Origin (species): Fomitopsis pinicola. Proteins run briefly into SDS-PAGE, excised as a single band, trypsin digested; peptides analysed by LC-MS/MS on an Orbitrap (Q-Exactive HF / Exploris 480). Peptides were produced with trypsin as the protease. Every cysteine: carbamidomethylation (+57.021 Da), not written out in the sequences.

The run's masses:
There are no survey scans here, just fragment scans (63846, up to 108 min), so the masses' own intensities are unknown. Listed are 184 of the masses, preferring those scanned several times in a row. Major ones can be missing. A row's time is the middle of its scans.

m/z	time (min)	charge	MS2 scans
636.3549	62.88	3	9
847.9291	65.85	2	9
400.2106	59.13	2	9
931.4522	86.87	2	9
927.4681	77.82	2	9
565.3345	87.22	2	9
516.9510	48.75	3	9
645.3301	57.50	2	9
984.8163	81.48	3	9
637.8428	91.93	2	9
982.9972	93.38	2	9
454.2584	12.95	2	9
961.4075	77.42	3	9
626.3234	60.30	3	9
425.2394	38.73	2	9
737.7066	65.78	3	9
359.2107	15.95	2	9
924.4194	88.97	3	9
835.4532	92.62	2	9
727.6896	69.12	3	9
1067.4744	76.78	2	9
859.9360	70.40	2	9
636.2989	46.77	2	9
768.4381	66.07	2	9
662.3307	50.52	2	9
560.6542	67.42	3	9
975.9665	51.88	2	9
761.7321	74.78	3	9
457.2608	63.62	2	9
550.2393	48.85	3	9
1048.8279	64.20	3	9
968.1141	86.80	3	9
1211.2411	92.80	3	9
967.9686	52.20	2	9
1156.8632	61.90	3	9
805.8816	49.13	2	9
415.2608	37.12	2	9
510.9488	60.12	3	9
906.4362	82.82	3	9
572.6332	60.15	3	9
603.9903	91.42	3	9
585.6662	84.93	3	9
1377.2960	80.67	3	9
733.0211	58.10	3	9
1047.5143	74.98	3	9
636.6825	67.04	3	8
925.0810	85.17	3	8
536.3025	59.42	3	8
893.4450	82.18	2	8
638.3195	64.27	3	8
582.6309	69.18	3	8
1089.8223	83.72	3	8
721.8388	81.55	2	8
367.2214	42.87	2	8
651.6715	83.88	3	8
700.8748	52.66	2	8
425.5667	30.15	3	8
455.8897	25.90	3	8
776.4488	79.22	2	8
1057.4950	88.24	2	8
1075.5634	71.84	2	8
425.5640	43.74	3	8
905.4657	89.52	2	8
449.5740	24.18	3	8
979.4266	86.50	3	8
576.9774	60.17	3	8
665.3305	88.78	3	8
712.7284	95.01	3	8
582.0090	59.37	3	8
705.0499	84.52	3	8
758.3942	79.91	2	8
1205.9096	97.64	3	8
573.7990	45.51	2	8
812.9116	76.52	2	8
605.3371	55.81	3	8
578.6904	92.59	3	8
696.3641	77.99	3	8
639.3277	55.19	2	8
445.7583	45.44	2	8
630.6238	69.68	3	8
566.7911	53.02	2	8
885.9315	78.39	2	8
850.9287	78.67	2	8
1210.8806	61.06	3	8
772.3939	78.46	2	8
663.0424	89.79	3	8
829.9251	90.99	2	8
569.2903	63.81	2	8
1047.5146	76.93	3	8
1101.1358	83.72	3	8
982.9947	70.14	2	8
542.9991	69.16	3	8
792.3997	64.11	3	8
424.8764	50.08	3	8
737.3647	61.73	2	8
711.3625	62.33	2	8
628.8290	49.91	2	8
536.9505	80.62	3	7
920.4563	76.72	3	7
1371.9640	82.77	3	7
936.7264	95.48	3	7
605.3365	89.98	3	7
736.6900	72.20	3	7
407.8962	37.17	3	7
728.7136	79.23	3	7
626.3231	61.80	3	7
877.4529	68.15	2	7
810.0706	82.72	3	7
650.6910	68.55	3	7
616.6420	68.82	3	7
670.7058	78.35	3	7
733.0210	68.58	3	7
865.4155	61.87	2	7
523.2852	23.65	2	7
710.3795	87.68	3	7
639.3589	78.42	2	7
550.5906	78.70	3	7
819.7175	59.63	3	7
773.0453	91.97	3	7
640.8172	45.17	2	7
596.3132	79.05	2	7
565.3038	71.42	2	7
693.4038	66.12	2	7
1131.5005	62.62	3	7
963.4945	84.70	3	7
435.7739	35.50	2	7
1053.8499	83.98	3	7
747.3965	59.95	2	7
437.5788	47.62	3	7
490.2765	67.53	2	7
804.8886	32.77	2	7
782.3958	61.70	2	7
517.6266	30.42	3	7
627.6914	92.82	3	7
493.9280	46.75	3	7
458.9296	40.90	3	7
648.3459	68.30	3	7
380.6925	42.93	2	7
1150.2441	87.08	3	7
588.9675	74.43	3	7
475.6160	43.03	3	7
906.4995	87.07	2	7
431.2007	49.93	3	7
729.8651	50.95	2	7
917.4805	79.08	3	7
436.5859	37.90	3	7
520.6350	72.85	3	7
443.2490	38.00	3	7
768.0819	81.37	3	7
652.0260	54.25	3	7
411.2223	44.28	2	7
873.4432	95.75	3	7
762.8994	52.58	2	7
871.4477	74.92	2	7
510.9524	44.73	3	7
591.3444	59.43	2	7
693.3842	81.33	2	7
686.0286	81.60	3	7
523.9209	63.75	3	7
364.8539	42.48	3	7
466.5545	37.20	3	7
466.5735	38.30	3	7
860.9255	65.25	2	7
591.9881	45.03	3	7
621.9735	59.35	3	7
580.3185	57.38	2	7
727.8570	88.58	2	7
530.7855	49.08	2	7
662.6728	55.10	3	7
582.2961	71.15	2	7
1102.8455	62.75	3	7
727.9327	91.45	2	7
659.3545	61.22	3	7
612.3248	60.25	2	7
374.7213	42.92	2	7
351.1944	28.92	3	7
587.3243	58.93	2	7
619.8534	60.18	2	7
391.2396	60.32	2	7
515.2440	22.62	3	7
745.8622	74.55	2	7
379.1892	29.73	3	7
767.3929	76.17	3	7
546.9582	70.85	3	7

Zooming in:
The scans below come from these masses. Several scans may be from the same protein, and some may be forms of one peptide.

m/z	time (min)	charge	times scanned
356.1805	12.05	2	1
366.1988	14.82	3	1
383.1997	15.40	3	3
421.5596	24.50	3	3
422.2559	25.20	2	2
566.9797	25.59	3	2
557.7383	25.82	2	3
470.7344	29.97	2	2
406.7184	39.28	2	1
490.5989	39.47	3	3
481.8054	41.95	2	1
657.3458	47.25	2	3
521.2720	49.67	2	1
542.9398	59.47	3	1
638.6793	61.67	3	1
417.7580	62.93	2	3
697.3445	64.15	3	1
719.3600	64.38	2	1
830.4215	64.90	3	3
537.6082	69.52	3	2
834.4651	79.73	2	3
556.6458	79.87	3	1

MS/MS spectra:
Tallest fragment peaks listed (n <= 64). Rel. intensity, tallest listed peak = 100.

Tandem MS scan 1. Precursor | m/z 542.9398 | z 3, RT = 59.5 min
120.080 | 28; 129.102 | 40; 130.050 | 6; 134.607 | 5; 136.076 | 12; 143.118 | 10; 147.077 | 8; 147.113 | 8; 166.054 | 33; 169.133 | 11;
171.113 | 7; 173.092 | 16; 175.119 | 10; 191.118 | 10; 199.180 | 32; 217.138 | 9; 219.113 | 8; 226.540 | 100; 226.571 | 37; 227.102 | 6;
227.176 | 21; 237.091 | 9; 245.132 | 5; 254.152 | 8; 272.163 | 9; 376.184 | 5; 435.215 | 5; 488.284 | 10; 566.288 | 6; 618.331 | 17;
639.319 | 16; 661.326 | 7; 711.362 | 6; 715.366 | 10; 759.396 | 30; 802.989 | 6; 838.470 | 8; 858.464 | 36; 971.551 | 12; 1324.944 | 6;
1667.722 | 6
Match: KLTEEEIRDYLAM[Oxidation]
Reliability: fairly high
Not ruled out: nothing close
From: Proteasome subunit alpha type (FOMPIDRAFT_1025584, S8F268, Fomitopsis schrenkii)
Labelled peaks:
166.054,y1
237.091,y2
639.319,b10++
173.092,y2-CH4SO
136.076,immonium Y
Probably mixed in: ILVGVDLAER [z=2] - y1 175.119, b2 227.176, y4 488.284, y7 759.396, y8 858.464, y9 971.551

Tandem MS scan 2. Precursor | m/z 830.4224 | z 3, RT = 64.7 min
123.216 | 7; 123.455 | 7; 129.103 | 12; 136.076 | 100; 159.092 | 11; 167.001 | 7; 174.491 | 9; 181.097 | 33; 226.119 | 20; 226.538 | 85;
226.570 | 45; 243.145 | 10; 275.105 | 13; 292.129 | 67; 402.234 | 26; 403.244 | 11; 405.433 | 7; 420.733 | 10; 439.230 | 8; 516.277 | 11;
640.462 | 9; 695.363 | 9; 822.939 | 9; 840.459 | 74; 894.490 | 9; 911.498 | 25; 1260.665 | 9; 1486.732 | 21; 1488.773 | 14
Match: unassigned

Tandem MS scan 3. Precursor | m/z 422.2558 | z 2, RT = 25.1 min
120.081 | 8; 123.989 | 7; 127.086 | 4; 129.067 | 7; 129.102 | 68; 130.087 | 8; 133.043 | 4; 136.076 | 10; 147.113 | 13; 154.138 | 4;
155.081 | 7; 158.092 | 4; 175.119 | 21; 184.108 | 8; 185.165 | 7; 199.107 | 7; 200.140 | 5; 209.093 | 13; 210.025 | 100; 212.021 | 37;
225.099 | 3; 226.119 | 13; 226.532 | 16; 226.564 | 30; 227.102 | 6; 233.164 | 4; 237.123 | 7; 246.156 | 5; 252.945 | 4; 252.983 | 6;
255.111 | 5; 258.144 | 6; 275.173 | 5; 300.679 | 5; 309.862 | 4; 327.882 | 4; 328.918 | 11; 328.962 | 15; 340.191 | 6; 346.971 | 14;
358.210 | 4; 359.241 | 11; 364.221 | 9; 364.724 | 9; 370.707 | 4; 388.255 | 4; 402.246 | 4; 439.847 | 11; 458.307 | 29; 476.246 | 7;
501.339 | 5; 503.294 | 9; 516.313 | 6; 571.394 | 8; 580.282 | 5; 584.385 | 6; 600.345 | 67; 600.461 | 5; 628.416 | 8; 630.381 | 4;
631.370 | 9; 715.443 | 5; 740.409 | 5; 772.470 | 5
Match: AGSGIVIAR
Reliability: fairly high
Not ruled out: nothing close
From: DUF500-domain-containing protein (DAEQUDRAFT_729284, A0A165NQL6, Daedalea quercina)
Labelled peaks:
175.119,y1
246.156,y2
359.241,y3
458.307,y4
571.394,y5
628.416,y6
715.443,y7
772.470,y8
129.067,b2
158.092,y1-NH3
255.111,b4-H2O

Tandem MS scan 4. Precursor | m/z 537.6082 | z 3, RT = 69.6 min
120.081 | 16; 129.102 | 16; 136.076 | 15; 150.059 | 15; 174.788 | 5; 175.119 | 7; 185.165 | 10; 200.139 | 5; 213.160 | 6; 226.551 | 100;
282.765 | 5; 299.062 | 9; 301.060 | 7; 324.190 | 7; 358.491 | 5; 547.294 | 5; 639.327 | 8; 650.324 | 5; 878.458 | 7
Match: KLTEEEIRDYLAM
Reliability: low
Not ruled out: nothing close
From: Proteasome subunit alpha type (FOMPIDRAFT_1025584, S8F268, Fomitopsis schrenkii), if the peptide is right
Labelled peaks:
150.059,y1
639.327,b10++
136.076,immonium Y

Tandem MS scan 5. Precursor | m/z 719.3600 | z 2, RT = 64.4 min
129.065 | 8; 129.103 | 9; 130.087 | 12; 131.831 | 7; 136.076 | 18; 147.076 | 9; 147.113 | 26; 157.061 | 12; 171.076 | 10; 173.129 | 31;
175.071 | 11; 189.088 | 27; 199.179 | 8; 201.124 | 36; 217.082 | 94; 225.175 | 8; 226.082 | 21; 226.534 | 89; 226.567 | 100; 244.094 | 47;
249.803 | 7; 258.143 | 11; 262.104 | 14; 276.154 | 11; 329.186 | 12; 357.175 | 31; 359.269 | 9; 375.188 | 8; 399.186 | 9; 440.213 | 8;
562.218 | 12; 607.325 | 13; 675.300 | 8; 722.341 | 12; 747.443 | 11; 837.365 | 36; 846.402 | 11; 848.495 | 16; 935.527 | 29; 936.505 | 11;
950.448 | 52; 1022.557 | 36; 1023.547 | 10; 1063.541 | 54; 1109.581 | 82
Match: SSSILIDDSMIEK
Reliability: high
Not ruled out: nothing close
From: Proteasome subunit alpha type (FOMPIDRAFT_1025584, S8F268, Fomitopsis schrenkii)
Labelled peaks:
147.113,y1
276.154,y2
722.341,y6
837.365,y7
950.448,y8
1063.541,y9
175.071,b2
262.104,b3
375.188,b4
129.103,y1-H2O
130.087,y1-NH3
258.143,y2-H2O
157.061,b2-H2O
244.094,b3-H2O
357.175,b4-H2O
147.076,a2
Probably mixed in: TDISSSTTWTLVK [z=2] - b2 217.082, y6 747.443, y8 935.527, y9 1022.557, y10 1109.581

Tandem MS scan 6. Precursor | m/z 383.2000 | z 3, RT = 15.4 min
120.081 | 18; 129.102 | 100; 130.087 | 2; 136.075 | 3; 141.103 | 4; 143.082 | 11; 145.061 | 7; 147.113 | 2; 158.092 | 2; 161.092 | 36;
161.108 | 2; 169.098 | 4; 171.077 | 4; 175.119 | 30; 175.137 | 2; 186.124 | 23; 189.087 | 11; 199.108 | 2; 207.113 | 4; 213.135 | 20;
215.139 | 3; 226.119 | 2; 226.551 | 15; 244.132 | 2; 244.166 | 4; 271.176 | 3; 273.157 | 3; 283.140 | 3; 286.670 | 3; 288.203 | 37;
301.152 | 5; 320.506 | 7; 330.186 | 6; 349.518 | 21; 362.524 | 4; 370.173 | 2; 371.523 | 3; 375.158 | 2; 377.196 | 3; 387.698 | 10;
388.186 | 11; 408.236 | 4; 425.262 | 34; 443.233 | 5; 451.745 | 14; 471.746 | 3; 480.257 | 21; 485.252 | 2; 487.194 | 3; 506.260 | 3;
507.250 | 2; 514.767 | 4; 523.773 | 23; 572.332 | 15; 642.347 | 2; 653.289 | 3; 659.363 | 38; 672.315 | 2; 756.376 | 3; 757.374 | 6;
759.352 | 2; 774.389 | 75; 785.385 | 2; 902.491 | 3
Match: TSGKDSFHLR
Reliability: high
Not ruled out: nothing close
From: 60S ribosomal protein L10 (DAEQUDRAFT_732356, A0A165LNC9, Daedalea quercina)
Labelled peaks:
175.119,y1
288.203,y2
425.262,y3
213.135,y3++
572.332,y4
286.670,y4++
659.363,y5
330.186,y5++
774.389,y6
387.698,y6++
902.491,y7
451.745,y7++
480.257,y8++
320.506,y8+++
523.773,y9++
349.518,y9+++
189.087,b2
158.092,y1-NH3
271.176,y2-NH3
408.236,y3-NH3
756.376,y6-H2O
443.233,y7-NH3++
471.746,y8-NH3++
514.767,y9-H2O++
171.077,b2-H2O
161.092,a2
377.196,prec-H2O+++
145.061,SG internal
186.124,GK internal
273.157,SGK internal
301.152,GKD internal
388.186,SGKD internal
485.252,SFHL internal
487.194,DSFH internal
120.081,immonium F

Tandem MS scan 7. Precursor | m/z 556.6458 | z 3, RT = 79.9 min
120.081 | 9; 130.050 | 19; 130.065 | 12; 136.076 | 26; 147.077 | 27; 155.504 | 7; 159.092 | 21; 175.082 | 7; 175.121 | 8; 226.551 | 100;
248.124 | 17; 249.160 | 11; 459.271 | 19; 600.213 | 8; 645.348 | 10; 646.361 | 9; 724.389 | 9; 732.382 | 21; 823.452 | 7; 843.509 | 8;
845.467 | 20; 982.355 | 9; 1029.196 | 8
Match: LGASPAQVVISWGVQR
Reliability: fairly high
Not ruled out: nothing close
From: NADP-dependent oxidoreductase domain-containing protein (FOMPIDRAFT_1126072, S8FK81, Fomitopsis schrenkii)
Labelled peaks:
175.121,y1
459.271,y4
645.348,y5
732.382,y6
845.467,y7
724.389,b8
159.092,immonium W

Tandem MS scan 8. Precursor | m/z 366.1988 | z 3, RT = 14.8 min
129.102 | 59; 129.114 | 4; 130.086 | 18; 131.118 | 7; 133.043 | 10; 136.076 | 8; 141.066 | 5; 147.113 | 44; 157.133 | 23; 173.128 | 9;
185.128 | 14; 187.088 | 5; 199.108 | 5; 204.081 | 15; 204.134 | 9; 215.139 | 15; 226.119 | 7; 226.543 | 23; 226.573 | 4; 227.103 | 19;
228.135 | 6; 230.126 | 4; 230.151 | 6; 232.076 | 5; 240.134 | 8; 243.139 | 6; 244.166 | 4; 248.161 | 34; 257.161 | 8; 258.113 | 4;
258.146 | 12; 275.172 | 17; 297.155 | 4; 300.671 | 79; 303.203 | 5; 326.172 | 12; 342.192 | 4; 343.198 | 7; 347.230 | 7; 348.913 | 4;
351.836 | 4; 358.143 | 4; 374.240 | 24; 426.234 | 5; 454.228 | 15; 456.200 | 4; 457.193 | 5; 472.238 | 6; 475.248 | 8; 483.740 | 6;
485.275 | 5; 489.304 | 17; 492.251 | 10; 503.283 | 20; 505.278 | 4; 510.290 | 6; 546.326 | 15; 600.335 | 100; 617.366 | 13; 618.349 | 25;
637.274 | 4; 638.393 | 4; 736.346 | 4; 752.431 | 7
Match: ICANKYVTK
Reliability: high
Not ruled out: nothing close
From: 60S ribosomal protein L10 (DAEQUDRAFT_732356, A0A165LNC9, Daedalea quercina)
Labelled peaks:
147.113,y1
248.161,y2
347.230,y3
510.290,y4
638.393,y5
752.431,y6
492.251,y8++
129.102,y1-H2O
130.086,y1-NH3
230.151,y2-H2O
483.740,y8-NH3++
133.043,immonium C(cam)
136.076,immonium Y
Probably mixed in: LAATAVGK [z=2] - b2 185.128, y2 204.134, y3 303.203, y4 374.240, y6 546.326, y7 617.366

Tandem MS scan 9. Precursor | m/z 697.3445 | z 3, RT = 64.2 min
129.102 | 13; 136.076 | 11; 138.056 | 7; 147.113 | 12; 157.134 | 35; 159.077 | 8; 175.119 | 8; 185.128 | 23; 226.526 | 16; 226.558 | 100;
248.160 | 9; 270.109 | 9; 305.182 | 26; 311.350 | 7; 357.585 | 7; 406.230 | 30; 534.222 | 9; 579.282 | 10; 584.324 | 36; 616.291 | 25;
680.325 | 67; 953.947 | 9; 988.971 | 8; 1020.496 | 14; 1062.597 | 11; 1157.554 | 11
Match: IASESAQFVHGFSLPGEADK
Reliability: fairly high
Not ruled out: nothing close
From: DUF500-domain-containing protein (DAEQUDRAFT_729284, A0A165NQL6, Daedalea quercina)
Labelled peaks:
147.113,y1
616.291,y6
1020.496,y10
1157.554,y11
579.282,y11++
988.971,y19++
185.128,b2
129.102,y1-H2O
157.134,a2

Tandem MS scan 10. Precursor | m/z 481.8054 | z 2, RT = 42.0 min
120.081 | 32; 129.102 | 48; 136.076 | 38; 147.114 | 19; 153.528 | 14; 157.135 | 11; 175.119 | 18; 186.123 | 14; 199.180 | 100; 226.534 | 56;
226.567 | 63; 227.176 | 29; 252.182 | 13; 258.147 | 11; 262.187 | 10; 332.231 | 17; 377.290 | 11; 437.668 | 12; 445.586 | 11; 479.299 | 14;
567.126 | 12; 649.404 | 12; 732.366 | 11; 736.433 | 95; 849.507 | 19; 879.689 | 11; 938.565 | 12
Match: LLSGLFGKK
Reliability: fairly high
Not ruled out: nothing close
From: ADP-ribosylation factor (DAEQUDRAFT_722695, A0A165SV90, Daedalea quercina)
Labelled peaks:
147.114,y1
332.231,y3
479.299,y4
649.404,y6
736.433,y7
849.507,y8
227.176,b2
129.102,y1-H2O
199.180,a2
186.123,GK internal
258.147,LSG internal
120.081,immonium F

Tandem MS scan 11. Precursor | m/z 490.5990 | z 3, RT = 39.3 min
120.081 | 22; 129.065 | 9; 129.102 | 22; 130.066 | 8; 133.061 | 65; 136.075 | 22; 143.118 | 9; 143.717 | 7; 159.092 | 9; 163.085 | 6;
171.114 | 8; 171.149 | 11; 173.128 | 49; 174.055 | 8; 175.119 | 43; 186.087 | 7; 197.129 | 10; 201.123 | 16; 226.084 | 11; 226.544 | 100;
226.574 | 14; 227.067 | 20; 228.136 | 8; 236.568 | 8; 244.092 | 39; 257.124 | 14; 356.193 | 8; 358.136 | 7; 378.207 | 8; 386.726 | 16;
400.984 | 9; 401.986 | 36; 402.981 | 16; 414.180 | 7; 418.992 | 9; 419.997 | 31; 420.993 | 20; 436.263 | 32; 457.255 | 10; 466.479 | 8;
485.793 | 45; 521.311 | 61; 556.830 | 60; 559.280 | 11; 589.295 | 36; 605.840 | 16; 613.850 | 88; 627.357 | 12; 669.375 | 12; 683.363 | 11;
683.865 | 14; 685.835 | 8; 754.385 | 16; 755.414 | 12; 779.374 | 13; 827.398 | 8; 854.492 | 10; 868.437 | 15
Match: DQNAAVVQEALRR
Reliability: high
Not ruled out: nothing close
From: 60S ribosomal protein L10 (DAEQUDRAFT_732356, A0A165LNC9, Daedalea quercina)
Labelled peaks:
175.119,y1
386.726,y6++
436.263,y7++
485.793,y8++
521.311,y9++
556.830,y10++
613.850,y11++
244.092,b2
358.136,b3
627.357,y5-NH3
755.414,y6-NH3
378.207,y6-NH3++
854.492,y7-NH3
669.375,y12-NH3++
226.084,b2-H2O
227.067,b2-NH3
257.124,NAA internal
356.193,NAAV internal

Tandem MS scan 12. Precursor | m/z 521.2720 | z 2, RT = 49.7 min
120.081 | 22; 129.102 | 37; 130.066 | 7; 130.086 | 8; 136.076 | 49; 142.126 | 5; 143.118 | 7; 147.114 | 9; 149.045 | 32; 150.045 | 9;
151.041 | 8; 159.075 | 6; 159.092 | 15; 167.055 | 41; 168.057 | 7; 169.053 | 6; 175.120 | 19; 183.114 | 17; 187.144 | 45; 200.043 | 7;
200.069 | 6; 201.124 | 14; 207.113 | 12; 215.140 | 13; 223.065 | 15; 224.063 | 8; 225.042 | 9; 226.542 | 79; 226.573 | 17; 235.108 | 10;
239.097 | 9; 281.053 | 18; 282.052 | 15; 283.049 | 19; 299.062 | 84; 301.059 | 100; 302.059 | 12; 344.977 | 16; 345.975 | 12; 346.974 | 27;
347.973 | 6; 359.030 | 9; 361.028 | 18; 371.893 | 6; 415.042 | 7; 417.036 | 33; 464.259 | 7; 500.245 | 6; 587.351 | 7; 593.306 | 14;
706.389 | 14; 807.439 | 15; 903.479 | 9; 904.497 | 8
Match: YATIEAFAR
Reliability: high
Not ruled out: nothing close
From: Homoaconitase, mitochondrial (FOMPIDRAFT_1024945, S8FGY8, Fomitopsis schrenkii)
Labelled peaks:
175.120,y1
464.259,y4
593.306,y5
706.389,y6
807.439,y7
235.108,b2
207.113,a2
120.081,immonium F
136.076,immonium Y

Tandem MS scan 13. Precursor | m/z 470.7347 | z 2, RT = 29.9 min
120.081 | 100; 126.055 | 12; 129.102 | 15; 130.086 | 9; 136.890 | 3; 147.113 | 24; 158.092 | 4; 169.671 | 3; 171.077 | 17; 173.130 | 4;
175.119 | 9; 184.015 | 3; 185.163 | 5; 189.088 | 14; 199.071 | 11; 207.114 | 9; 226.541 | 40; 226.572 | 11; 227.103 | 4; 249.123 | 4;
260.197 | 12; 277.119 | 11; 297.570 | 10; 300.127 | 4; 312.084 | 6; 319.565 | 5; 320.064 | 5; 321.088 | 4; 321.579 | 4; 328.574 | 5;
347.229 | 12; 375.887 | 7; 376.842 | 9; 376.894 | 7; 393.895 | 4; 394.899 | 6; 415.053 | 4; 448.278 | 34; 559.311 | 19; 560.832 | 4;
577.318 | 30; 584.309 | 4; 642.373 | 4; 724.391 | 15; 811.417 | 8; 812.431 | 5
Match: ESFETSLK
Reliability: high
Not ruled out: nothing close
From: NADP-dependent oxidoreductase domain-containing protein (FOMPIDRAFT_1126072, S8FK81, Fomitopsis schrenkii)
Labelled peaks:
147.113,y1
260.197,y2
347.229,y3
448.278,y4
577.318,y5
724.391,y6
811.417,y7
129.102,y1-H2O
130.086,y1-NH3
559.311,y5-H2O
199.071,b2-H2O
189.088,a2
249.123,FE-CO internal
277.119,FE internal
120.081,immonium F

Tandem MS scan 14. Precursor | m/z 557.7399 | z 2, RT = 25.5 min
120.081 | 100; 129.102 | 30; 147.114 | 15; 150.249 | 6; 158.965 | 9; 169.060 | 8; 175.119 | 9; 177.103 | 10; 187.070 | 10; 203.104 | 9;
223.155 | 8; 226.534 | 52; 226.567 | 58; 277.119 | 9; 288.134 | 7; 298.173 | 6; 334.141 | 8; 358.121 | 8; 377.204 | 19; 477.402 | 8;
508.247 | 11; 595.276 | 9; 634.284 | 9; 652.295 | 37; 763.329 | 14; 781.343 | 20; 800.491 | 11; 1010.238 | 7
Match: EGFEGSMTEK
Reliability: high
Not ruled out: nothing close
From: Proteasome subunit alpha type (FOMPIDRAFT_1025584, S8F268, Fomitopsis schrenkii)
Labelled peaks:
147.114,y1
377.204,y3
508.247,y4
595.276,y5
652.295,y6
781.343,y7
187.070,b2
334.141,b3
129.102,y1-H2O
634.284,y6-H2O
763.329,y7-H2O
169.060,b2-H2O
277.119,FE internal
120.081,immonium F

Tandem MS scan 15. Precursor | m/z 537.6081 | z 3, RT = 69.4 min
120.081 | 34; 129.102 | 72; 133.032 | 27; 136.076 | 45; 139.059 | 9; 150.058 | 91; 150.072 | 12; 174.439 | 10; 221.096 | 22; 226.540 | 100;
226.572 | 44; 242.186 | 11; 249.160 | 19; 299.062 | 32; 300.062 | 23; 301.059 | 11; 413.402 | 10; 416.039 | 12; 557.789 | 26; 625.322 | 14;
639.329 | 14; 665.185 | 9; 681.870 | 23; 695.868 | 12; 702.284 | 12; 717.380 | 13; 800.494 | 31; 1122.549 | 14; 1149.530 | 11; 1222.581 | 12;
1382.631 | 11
Compared with scan 1, the neutral mass is about 16.00 Da lighter. The peaks in common include scan 1's b10++. Moved by the same mass: that scan's y1 to 150.058, y2 to 221.096.
Match: KLTEEEIRDYLAM
Reliability: fairly high
Not ruled out: nothing close
From: Proteasome subunit alpha type (FOMPIDRAFT_1025584, S8F268, Fomitopsis schrenkii)
Labelled peaks:
150.058,y1
221.096,y2
242.186,b2
557.789,b9++
639.329,b10++
695.868,b11++
136.076,immonium Y

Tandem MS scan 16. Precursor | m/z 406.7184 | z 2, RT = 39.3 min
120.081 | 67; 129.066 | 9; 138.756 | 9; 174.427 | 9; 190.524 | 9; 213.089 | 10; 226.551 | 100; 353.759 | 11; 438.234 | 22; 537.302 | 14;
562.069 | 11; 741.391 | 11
Match: AGFVFSGK
Reliability: high
Not ruled out: nothing close
From: DUF500-domain-containing protein (DAEQUDRAFT_729284, A0A165NQL6, Daedalea quercina)
Labelled peaks:
438.234,y4
537.302,y5
741.391,y7
129.066,b2
120.081,immonium F

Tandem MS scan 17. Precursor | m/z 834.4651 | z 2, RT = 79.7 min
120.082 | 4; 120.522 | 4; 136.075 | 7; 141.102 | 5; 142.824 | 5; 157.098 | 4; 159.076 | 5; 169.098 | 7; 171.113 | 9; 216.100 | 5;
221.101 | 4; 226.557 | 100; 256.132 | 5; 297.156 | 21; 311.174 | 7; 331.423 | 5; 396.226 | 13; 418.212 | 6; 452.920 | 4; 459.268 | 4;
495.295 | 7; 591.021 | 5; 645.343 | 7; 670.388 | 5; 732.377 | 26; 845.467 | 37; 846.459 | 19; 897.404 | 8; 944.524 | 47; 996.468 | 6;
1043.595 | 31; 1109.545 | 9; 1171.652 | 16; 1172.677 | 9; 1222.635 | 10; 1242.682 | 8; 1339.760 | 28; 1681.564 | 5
Same neutral mass as scan 7, at another charge and at about the same time. The peaks in common include that scan's y4, y5, y6 and y7.
Match: LGASPAQVVISWGVQR
Reliability: high
Not ruled out: nothing close
From: NADP-dependent oxidoreductase domain-containing protein (FOMPIDRAFT_1126072, S8FK81, Fomitopsis schrenkii)
Labelled peaks:
459.268,y4
645.343,y5
732.377,y6
845.467,y7
944.524,y8
1043.595,y9
1171.652,y10
1242.682,y11
1339.760,y12
670.388,y12++
171.113,b2
311.174,b4-H2O
141.102,PA-CO internal
157.098,GV internal
159.076,AS internal
169.098,PA internal
297.156,PAQ internal
396.226,PAQV internal
495.295,PAQVV internal

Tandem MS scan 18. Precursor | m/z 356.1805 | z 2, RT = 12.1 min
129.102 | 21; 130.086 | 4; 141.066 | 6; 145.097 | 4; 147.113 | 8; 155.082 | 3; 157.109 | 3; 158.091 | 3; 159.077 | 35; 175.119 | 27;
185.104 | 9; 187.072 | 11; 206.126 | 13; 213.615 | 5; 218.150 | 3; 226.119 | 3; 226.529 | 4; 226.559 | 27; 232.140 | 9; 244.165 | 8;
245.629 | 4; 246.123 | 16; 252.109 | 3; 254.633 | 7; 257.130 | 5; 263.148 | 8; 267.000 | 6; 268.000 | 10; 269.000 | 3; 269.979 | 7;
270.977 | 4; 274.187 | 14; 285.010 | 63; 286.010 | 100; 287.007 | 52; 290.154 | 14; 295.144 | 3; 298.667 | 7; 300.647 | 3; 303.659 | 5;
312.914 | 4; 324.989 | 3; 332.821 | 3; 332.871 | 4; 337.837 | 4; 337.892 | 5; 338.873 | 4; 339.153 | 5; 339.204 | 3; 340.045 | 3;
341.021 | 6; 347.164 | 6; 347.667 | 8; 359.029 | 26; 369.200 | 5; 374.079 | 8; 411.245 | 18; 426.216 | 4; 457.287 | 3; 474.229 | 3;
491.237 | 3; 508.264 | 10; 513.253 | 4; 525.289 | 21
Match: unassigned

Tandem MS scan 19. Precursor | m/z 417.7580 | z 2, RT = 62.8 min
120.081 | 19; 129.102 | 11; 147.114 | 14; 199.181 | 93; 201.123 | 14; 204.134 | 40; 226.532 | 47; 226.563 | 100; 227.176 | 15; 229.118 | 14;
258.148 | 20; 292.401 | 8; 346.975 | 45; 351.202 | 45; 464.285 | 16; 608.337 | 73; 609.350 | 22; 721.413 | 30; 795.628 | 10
Relative to scan 10, this peptide measures about 128.09 Da lighter. The peaks in common include scan 10's b2 and y1. Shifted by that mass: scan 10's y3 to 204.134 (y2 here), y4 to 351.202 (y3 here), y7 to 608.337 (y6 here), y8 to 721.413 (y7 here).
Match: LLSGLFGK
Reliability: high
Not ruled out: nothing close
From: ADP-ribosylation factor (DAEQUDRAFT_722695, A0A165SV90, Daedalea quercina)
Labelled peaks:
147.114,y1
204.134,y2
351.202,y3
464.285,y4
608.337,y6
721.413,y7
227.176,b2
129.102,y1-H2O
199.181,a2
201.123,LS internal
120.081,immonium F

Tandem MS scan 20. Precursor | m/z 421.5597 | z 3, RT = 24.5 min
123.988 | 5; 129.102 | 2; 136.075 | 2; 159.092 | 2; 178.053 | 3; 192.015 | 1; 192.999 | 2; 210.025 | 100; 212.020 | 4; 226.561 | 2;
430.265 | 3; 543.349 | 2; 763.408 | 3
Match: GAWGKPYGTVAR
Reliability: low
Not ruled out: nothing close
From: 60S ribosomal protein L10 (DAEQUDRAFT_732356, A0A165LNC9, Daedalea quercina), if the peptide is right
Labelled peaks:
763.408,y7
136.075,immonium Y
159.092,immonium W

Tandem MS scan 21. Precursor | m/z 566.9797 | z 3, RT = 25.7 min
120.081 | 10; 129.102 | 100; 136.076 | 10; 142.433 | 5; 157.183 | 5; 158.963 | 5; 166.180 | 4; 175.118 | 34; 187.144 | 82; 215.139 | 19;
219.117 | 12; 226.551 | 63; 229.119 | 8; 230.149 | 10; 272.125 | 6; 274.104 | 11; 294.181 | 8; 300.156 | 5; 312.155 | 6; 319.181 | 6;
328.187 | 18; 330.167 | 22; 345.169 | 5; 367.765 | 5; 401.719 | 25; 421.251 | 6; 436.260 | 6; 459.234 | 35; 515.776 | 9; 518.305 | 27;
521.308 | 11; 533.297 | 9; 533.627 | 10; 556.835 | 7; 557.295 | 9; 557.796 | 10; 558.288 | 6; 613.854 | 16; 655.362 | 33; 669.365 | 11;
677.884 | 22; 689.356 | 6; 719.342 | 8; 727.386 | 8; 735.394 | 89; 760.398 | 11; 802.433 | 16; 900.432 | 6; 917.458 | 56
Compared with scan 11, the neutral mass is about 229.14 Da heavier. Recurring here: that scan's y1, y7++, y9++, y10++ and y11++.
Match: TKDQNAAVVQEALRR
Reliability: high
Not ruled out: nothing close
From: 60S ribosomal protein L10 (DAEQUDRAFT_732356, A0A165LNC9, Daedalea quercina)
Labelled peaks:
175.118,y1
436.260,y7++
521.308,y9++
556.835,y10++
613.854,y11++
677.884,y12++
735.394,y13++
533.297,y14+++
230.149,b2
669.365,y12-NH3++
533.627,y14+++ isotope

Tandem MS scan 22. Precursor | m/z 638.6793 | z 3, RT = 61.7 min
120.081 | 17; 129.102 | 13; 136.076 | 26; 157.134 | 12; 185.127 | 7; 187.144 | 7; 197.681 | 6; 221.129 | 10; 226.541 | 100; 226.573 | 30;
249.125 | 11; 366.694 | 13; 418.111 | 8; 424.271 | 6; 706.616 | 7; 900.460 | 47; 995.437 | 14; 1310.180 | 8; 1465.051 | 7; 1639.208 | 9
Match: TFASPALAAAIPAPPEHPR
Reliability: low
Not ruled out: nothing close
From: Homoaconitase, mitochondrial (FOMPIDRAFT_1024945, S8FGY8, Fomitopsis schrenkii), if the peptide is right
Labelled peaks:
366.694,y6++
900.460,y8
249.125,b2
221.129,a2
120.081,immonium F

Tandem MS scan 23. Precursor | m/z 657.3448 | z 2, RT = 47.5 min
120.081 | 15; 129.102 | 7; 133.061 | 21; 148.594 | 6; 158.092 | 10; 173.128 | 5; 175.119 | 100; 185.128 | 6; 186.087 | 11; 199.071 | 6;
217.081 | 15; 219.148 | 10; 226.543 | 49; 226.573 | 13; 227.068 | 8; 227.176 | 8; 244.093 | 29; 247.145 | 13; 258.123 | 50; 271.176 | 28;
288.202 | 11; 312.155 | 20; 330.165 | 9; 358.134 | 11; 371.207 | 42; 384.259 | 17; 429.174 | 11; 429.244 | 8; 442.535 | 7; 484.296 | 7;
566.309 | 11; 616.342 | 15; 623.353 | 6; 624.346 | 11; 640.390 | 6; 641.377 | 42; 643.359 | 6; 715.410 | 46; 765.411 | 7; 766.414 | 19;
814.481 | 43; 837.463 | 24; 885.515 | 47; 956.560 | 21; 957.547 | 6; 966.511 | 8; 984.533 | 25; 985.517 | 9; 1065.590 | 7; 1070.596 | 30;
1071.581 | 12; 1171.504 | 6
Compared with scan 11, this peptide measures about 156.10 Da lighter. Shared peaks include scan 11's b2, b3 and y1.
Match: DQNAAVVQEALR
Reliability: high
Not ruled out: nothing close
From: 60S ribosomal protein L10 (DAEQUDRAFT_732356, A0A165LNC9, Daedalea quercina)
Labelled peaks:
175.119,y1
288.202,y2
616.342,y5
715.410,y6
814.481,y7
885.515,y8
956.560,y9
1070.596,y10
244.093,b2
358.134,b3
429.174,b4
158.092,y1-NH3
271.176,y2-NH3
227.068,b2-NH3
185.128,AL internal
186.087,NA internal
Probably mixed in: DTLFASLHANPK [z=2] - b2 217.081, b3 330.165, y4 429.244, y5 566.309, y8 837.463, y9 984.533

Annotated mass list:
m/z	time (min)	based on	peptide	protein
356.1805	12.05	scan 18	not assigned	-
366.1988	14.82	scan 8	ICANKYVTK	60S ribosomal protein L10 (A0A165LNC9)
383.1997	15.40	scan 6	TSGKDSFHLR	60S ribosomal protein L10 (A0A165LNC9)
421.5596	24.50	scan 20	GAWGKPYGTVAR (uncertain)	60S ribosomal protein L10 (A0A165LNC9), if the peptide is right
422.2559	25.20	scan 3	AGSGIVIAR	DUF500-domain-containing protein (A0A165NQL6)
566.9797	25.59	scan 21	TKDQNAAVVQEALRR	60S ribosomal protein L10 (A0A165LNC9)
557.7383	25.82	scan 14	EGFEGSMTEK	Proteasome subunit alpha type (S8F268)
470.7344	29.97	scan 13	ESFETSLK	NADP-dependent oxidoreductase domain-containing protein (S8FK81)
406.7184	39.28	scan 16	AGFVFSGK	DUF500-domain-containing protein (A0A165NQL6)
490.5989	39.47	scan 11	DQNAAVVQEALRR	60S ribosomal protein L10 (A0A165LNC9)
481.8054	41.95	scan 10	LLSGLFGKK	ADP-ribosylation factor (A0A165SV90)
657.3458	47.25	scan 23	DQNAAVVQEALR	60S ribosomal protein L10 (A0A165LNC9)
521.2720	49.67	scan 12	YATIEAFAR	Homoaconitase, mitochondrial (S8FGY8)
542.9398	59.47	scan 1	KLTEEEIRDYLAM[Oxidation]	Proteasome subunit alpha type (S8F268)
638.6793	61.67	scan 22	TFASPALAAAIPAPPEHPR (uncertain)	Homoaconitase, mitochondrial (S8FGY8), if the peptide is right
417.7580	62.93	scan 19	LLSGLFGK	ADP-ribosylation factor (A0A165SV90)
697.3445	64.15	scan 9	IASESAQFVHGFSLPGEADK	DUF500-domain-containing protein (A0A165NQL6)
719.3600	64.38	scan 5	SSSILIDDSMIEK	Proteasome subunit alpha type (S8F268)
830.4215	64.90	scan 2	not assigned	-
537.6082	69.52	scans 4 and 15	KLTEEEIRDYLAM	Proteasome subunit alpha type (S8F268)
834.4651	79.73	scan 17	LGASPAQVVISWGVQR	NADP-dependent oxidoreductase domain-containing protein (S8FK81)
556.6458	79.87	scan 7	LGASPAQVVISWGVQR	NADP-dependent oxidoreductase domain-containing protein (S8FK81)

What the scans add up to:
- Scans 1, 5, 14 and 15: 3 peptides of Proteasome subunit alpha type (FOMPIDRAFT_1025584, S8F268, Fomitopsis schrenkii). These scans cover residues 55-67, 201-210 and 242-254 of its 254 residues. Scan 4 may belong here too.
- Scans 3, 9 and 16: 3 peptides of DUF500-domain-containing protein (DAEQUDRAFT_729284, A0A165NQL6, Daedalea quercina). These scans cover residues 29-48 and 89-105 of its 280 residues.
- Scans 6, 8, 11, 21 and 23: 5 peptides of 60S ribosomal protein L10 (DAEQUDRAFT_732356, A0A165LNC9, Daedalea quercina). These scans cover residues 70-88 and 140-154 of its 216 residues. Scan 20 may belong here too.
- Scans 7, 13 and 17: 2 peptides of NADP-dependent oxidoreductase domain-containing protein (FOMPIDRAFT_1126072, S8FK81, Fomitopsis schrenkii). These scans cover residues 97-104 and 235-250 of its 329 residues.
- Scans 10 and 19: 2 peptides of ADP-ribosylation factor (DAEQUDRAFT_722695, A0A165SV90, Daedalea quercina). These scans cover residues 8-16 of its 181 residues.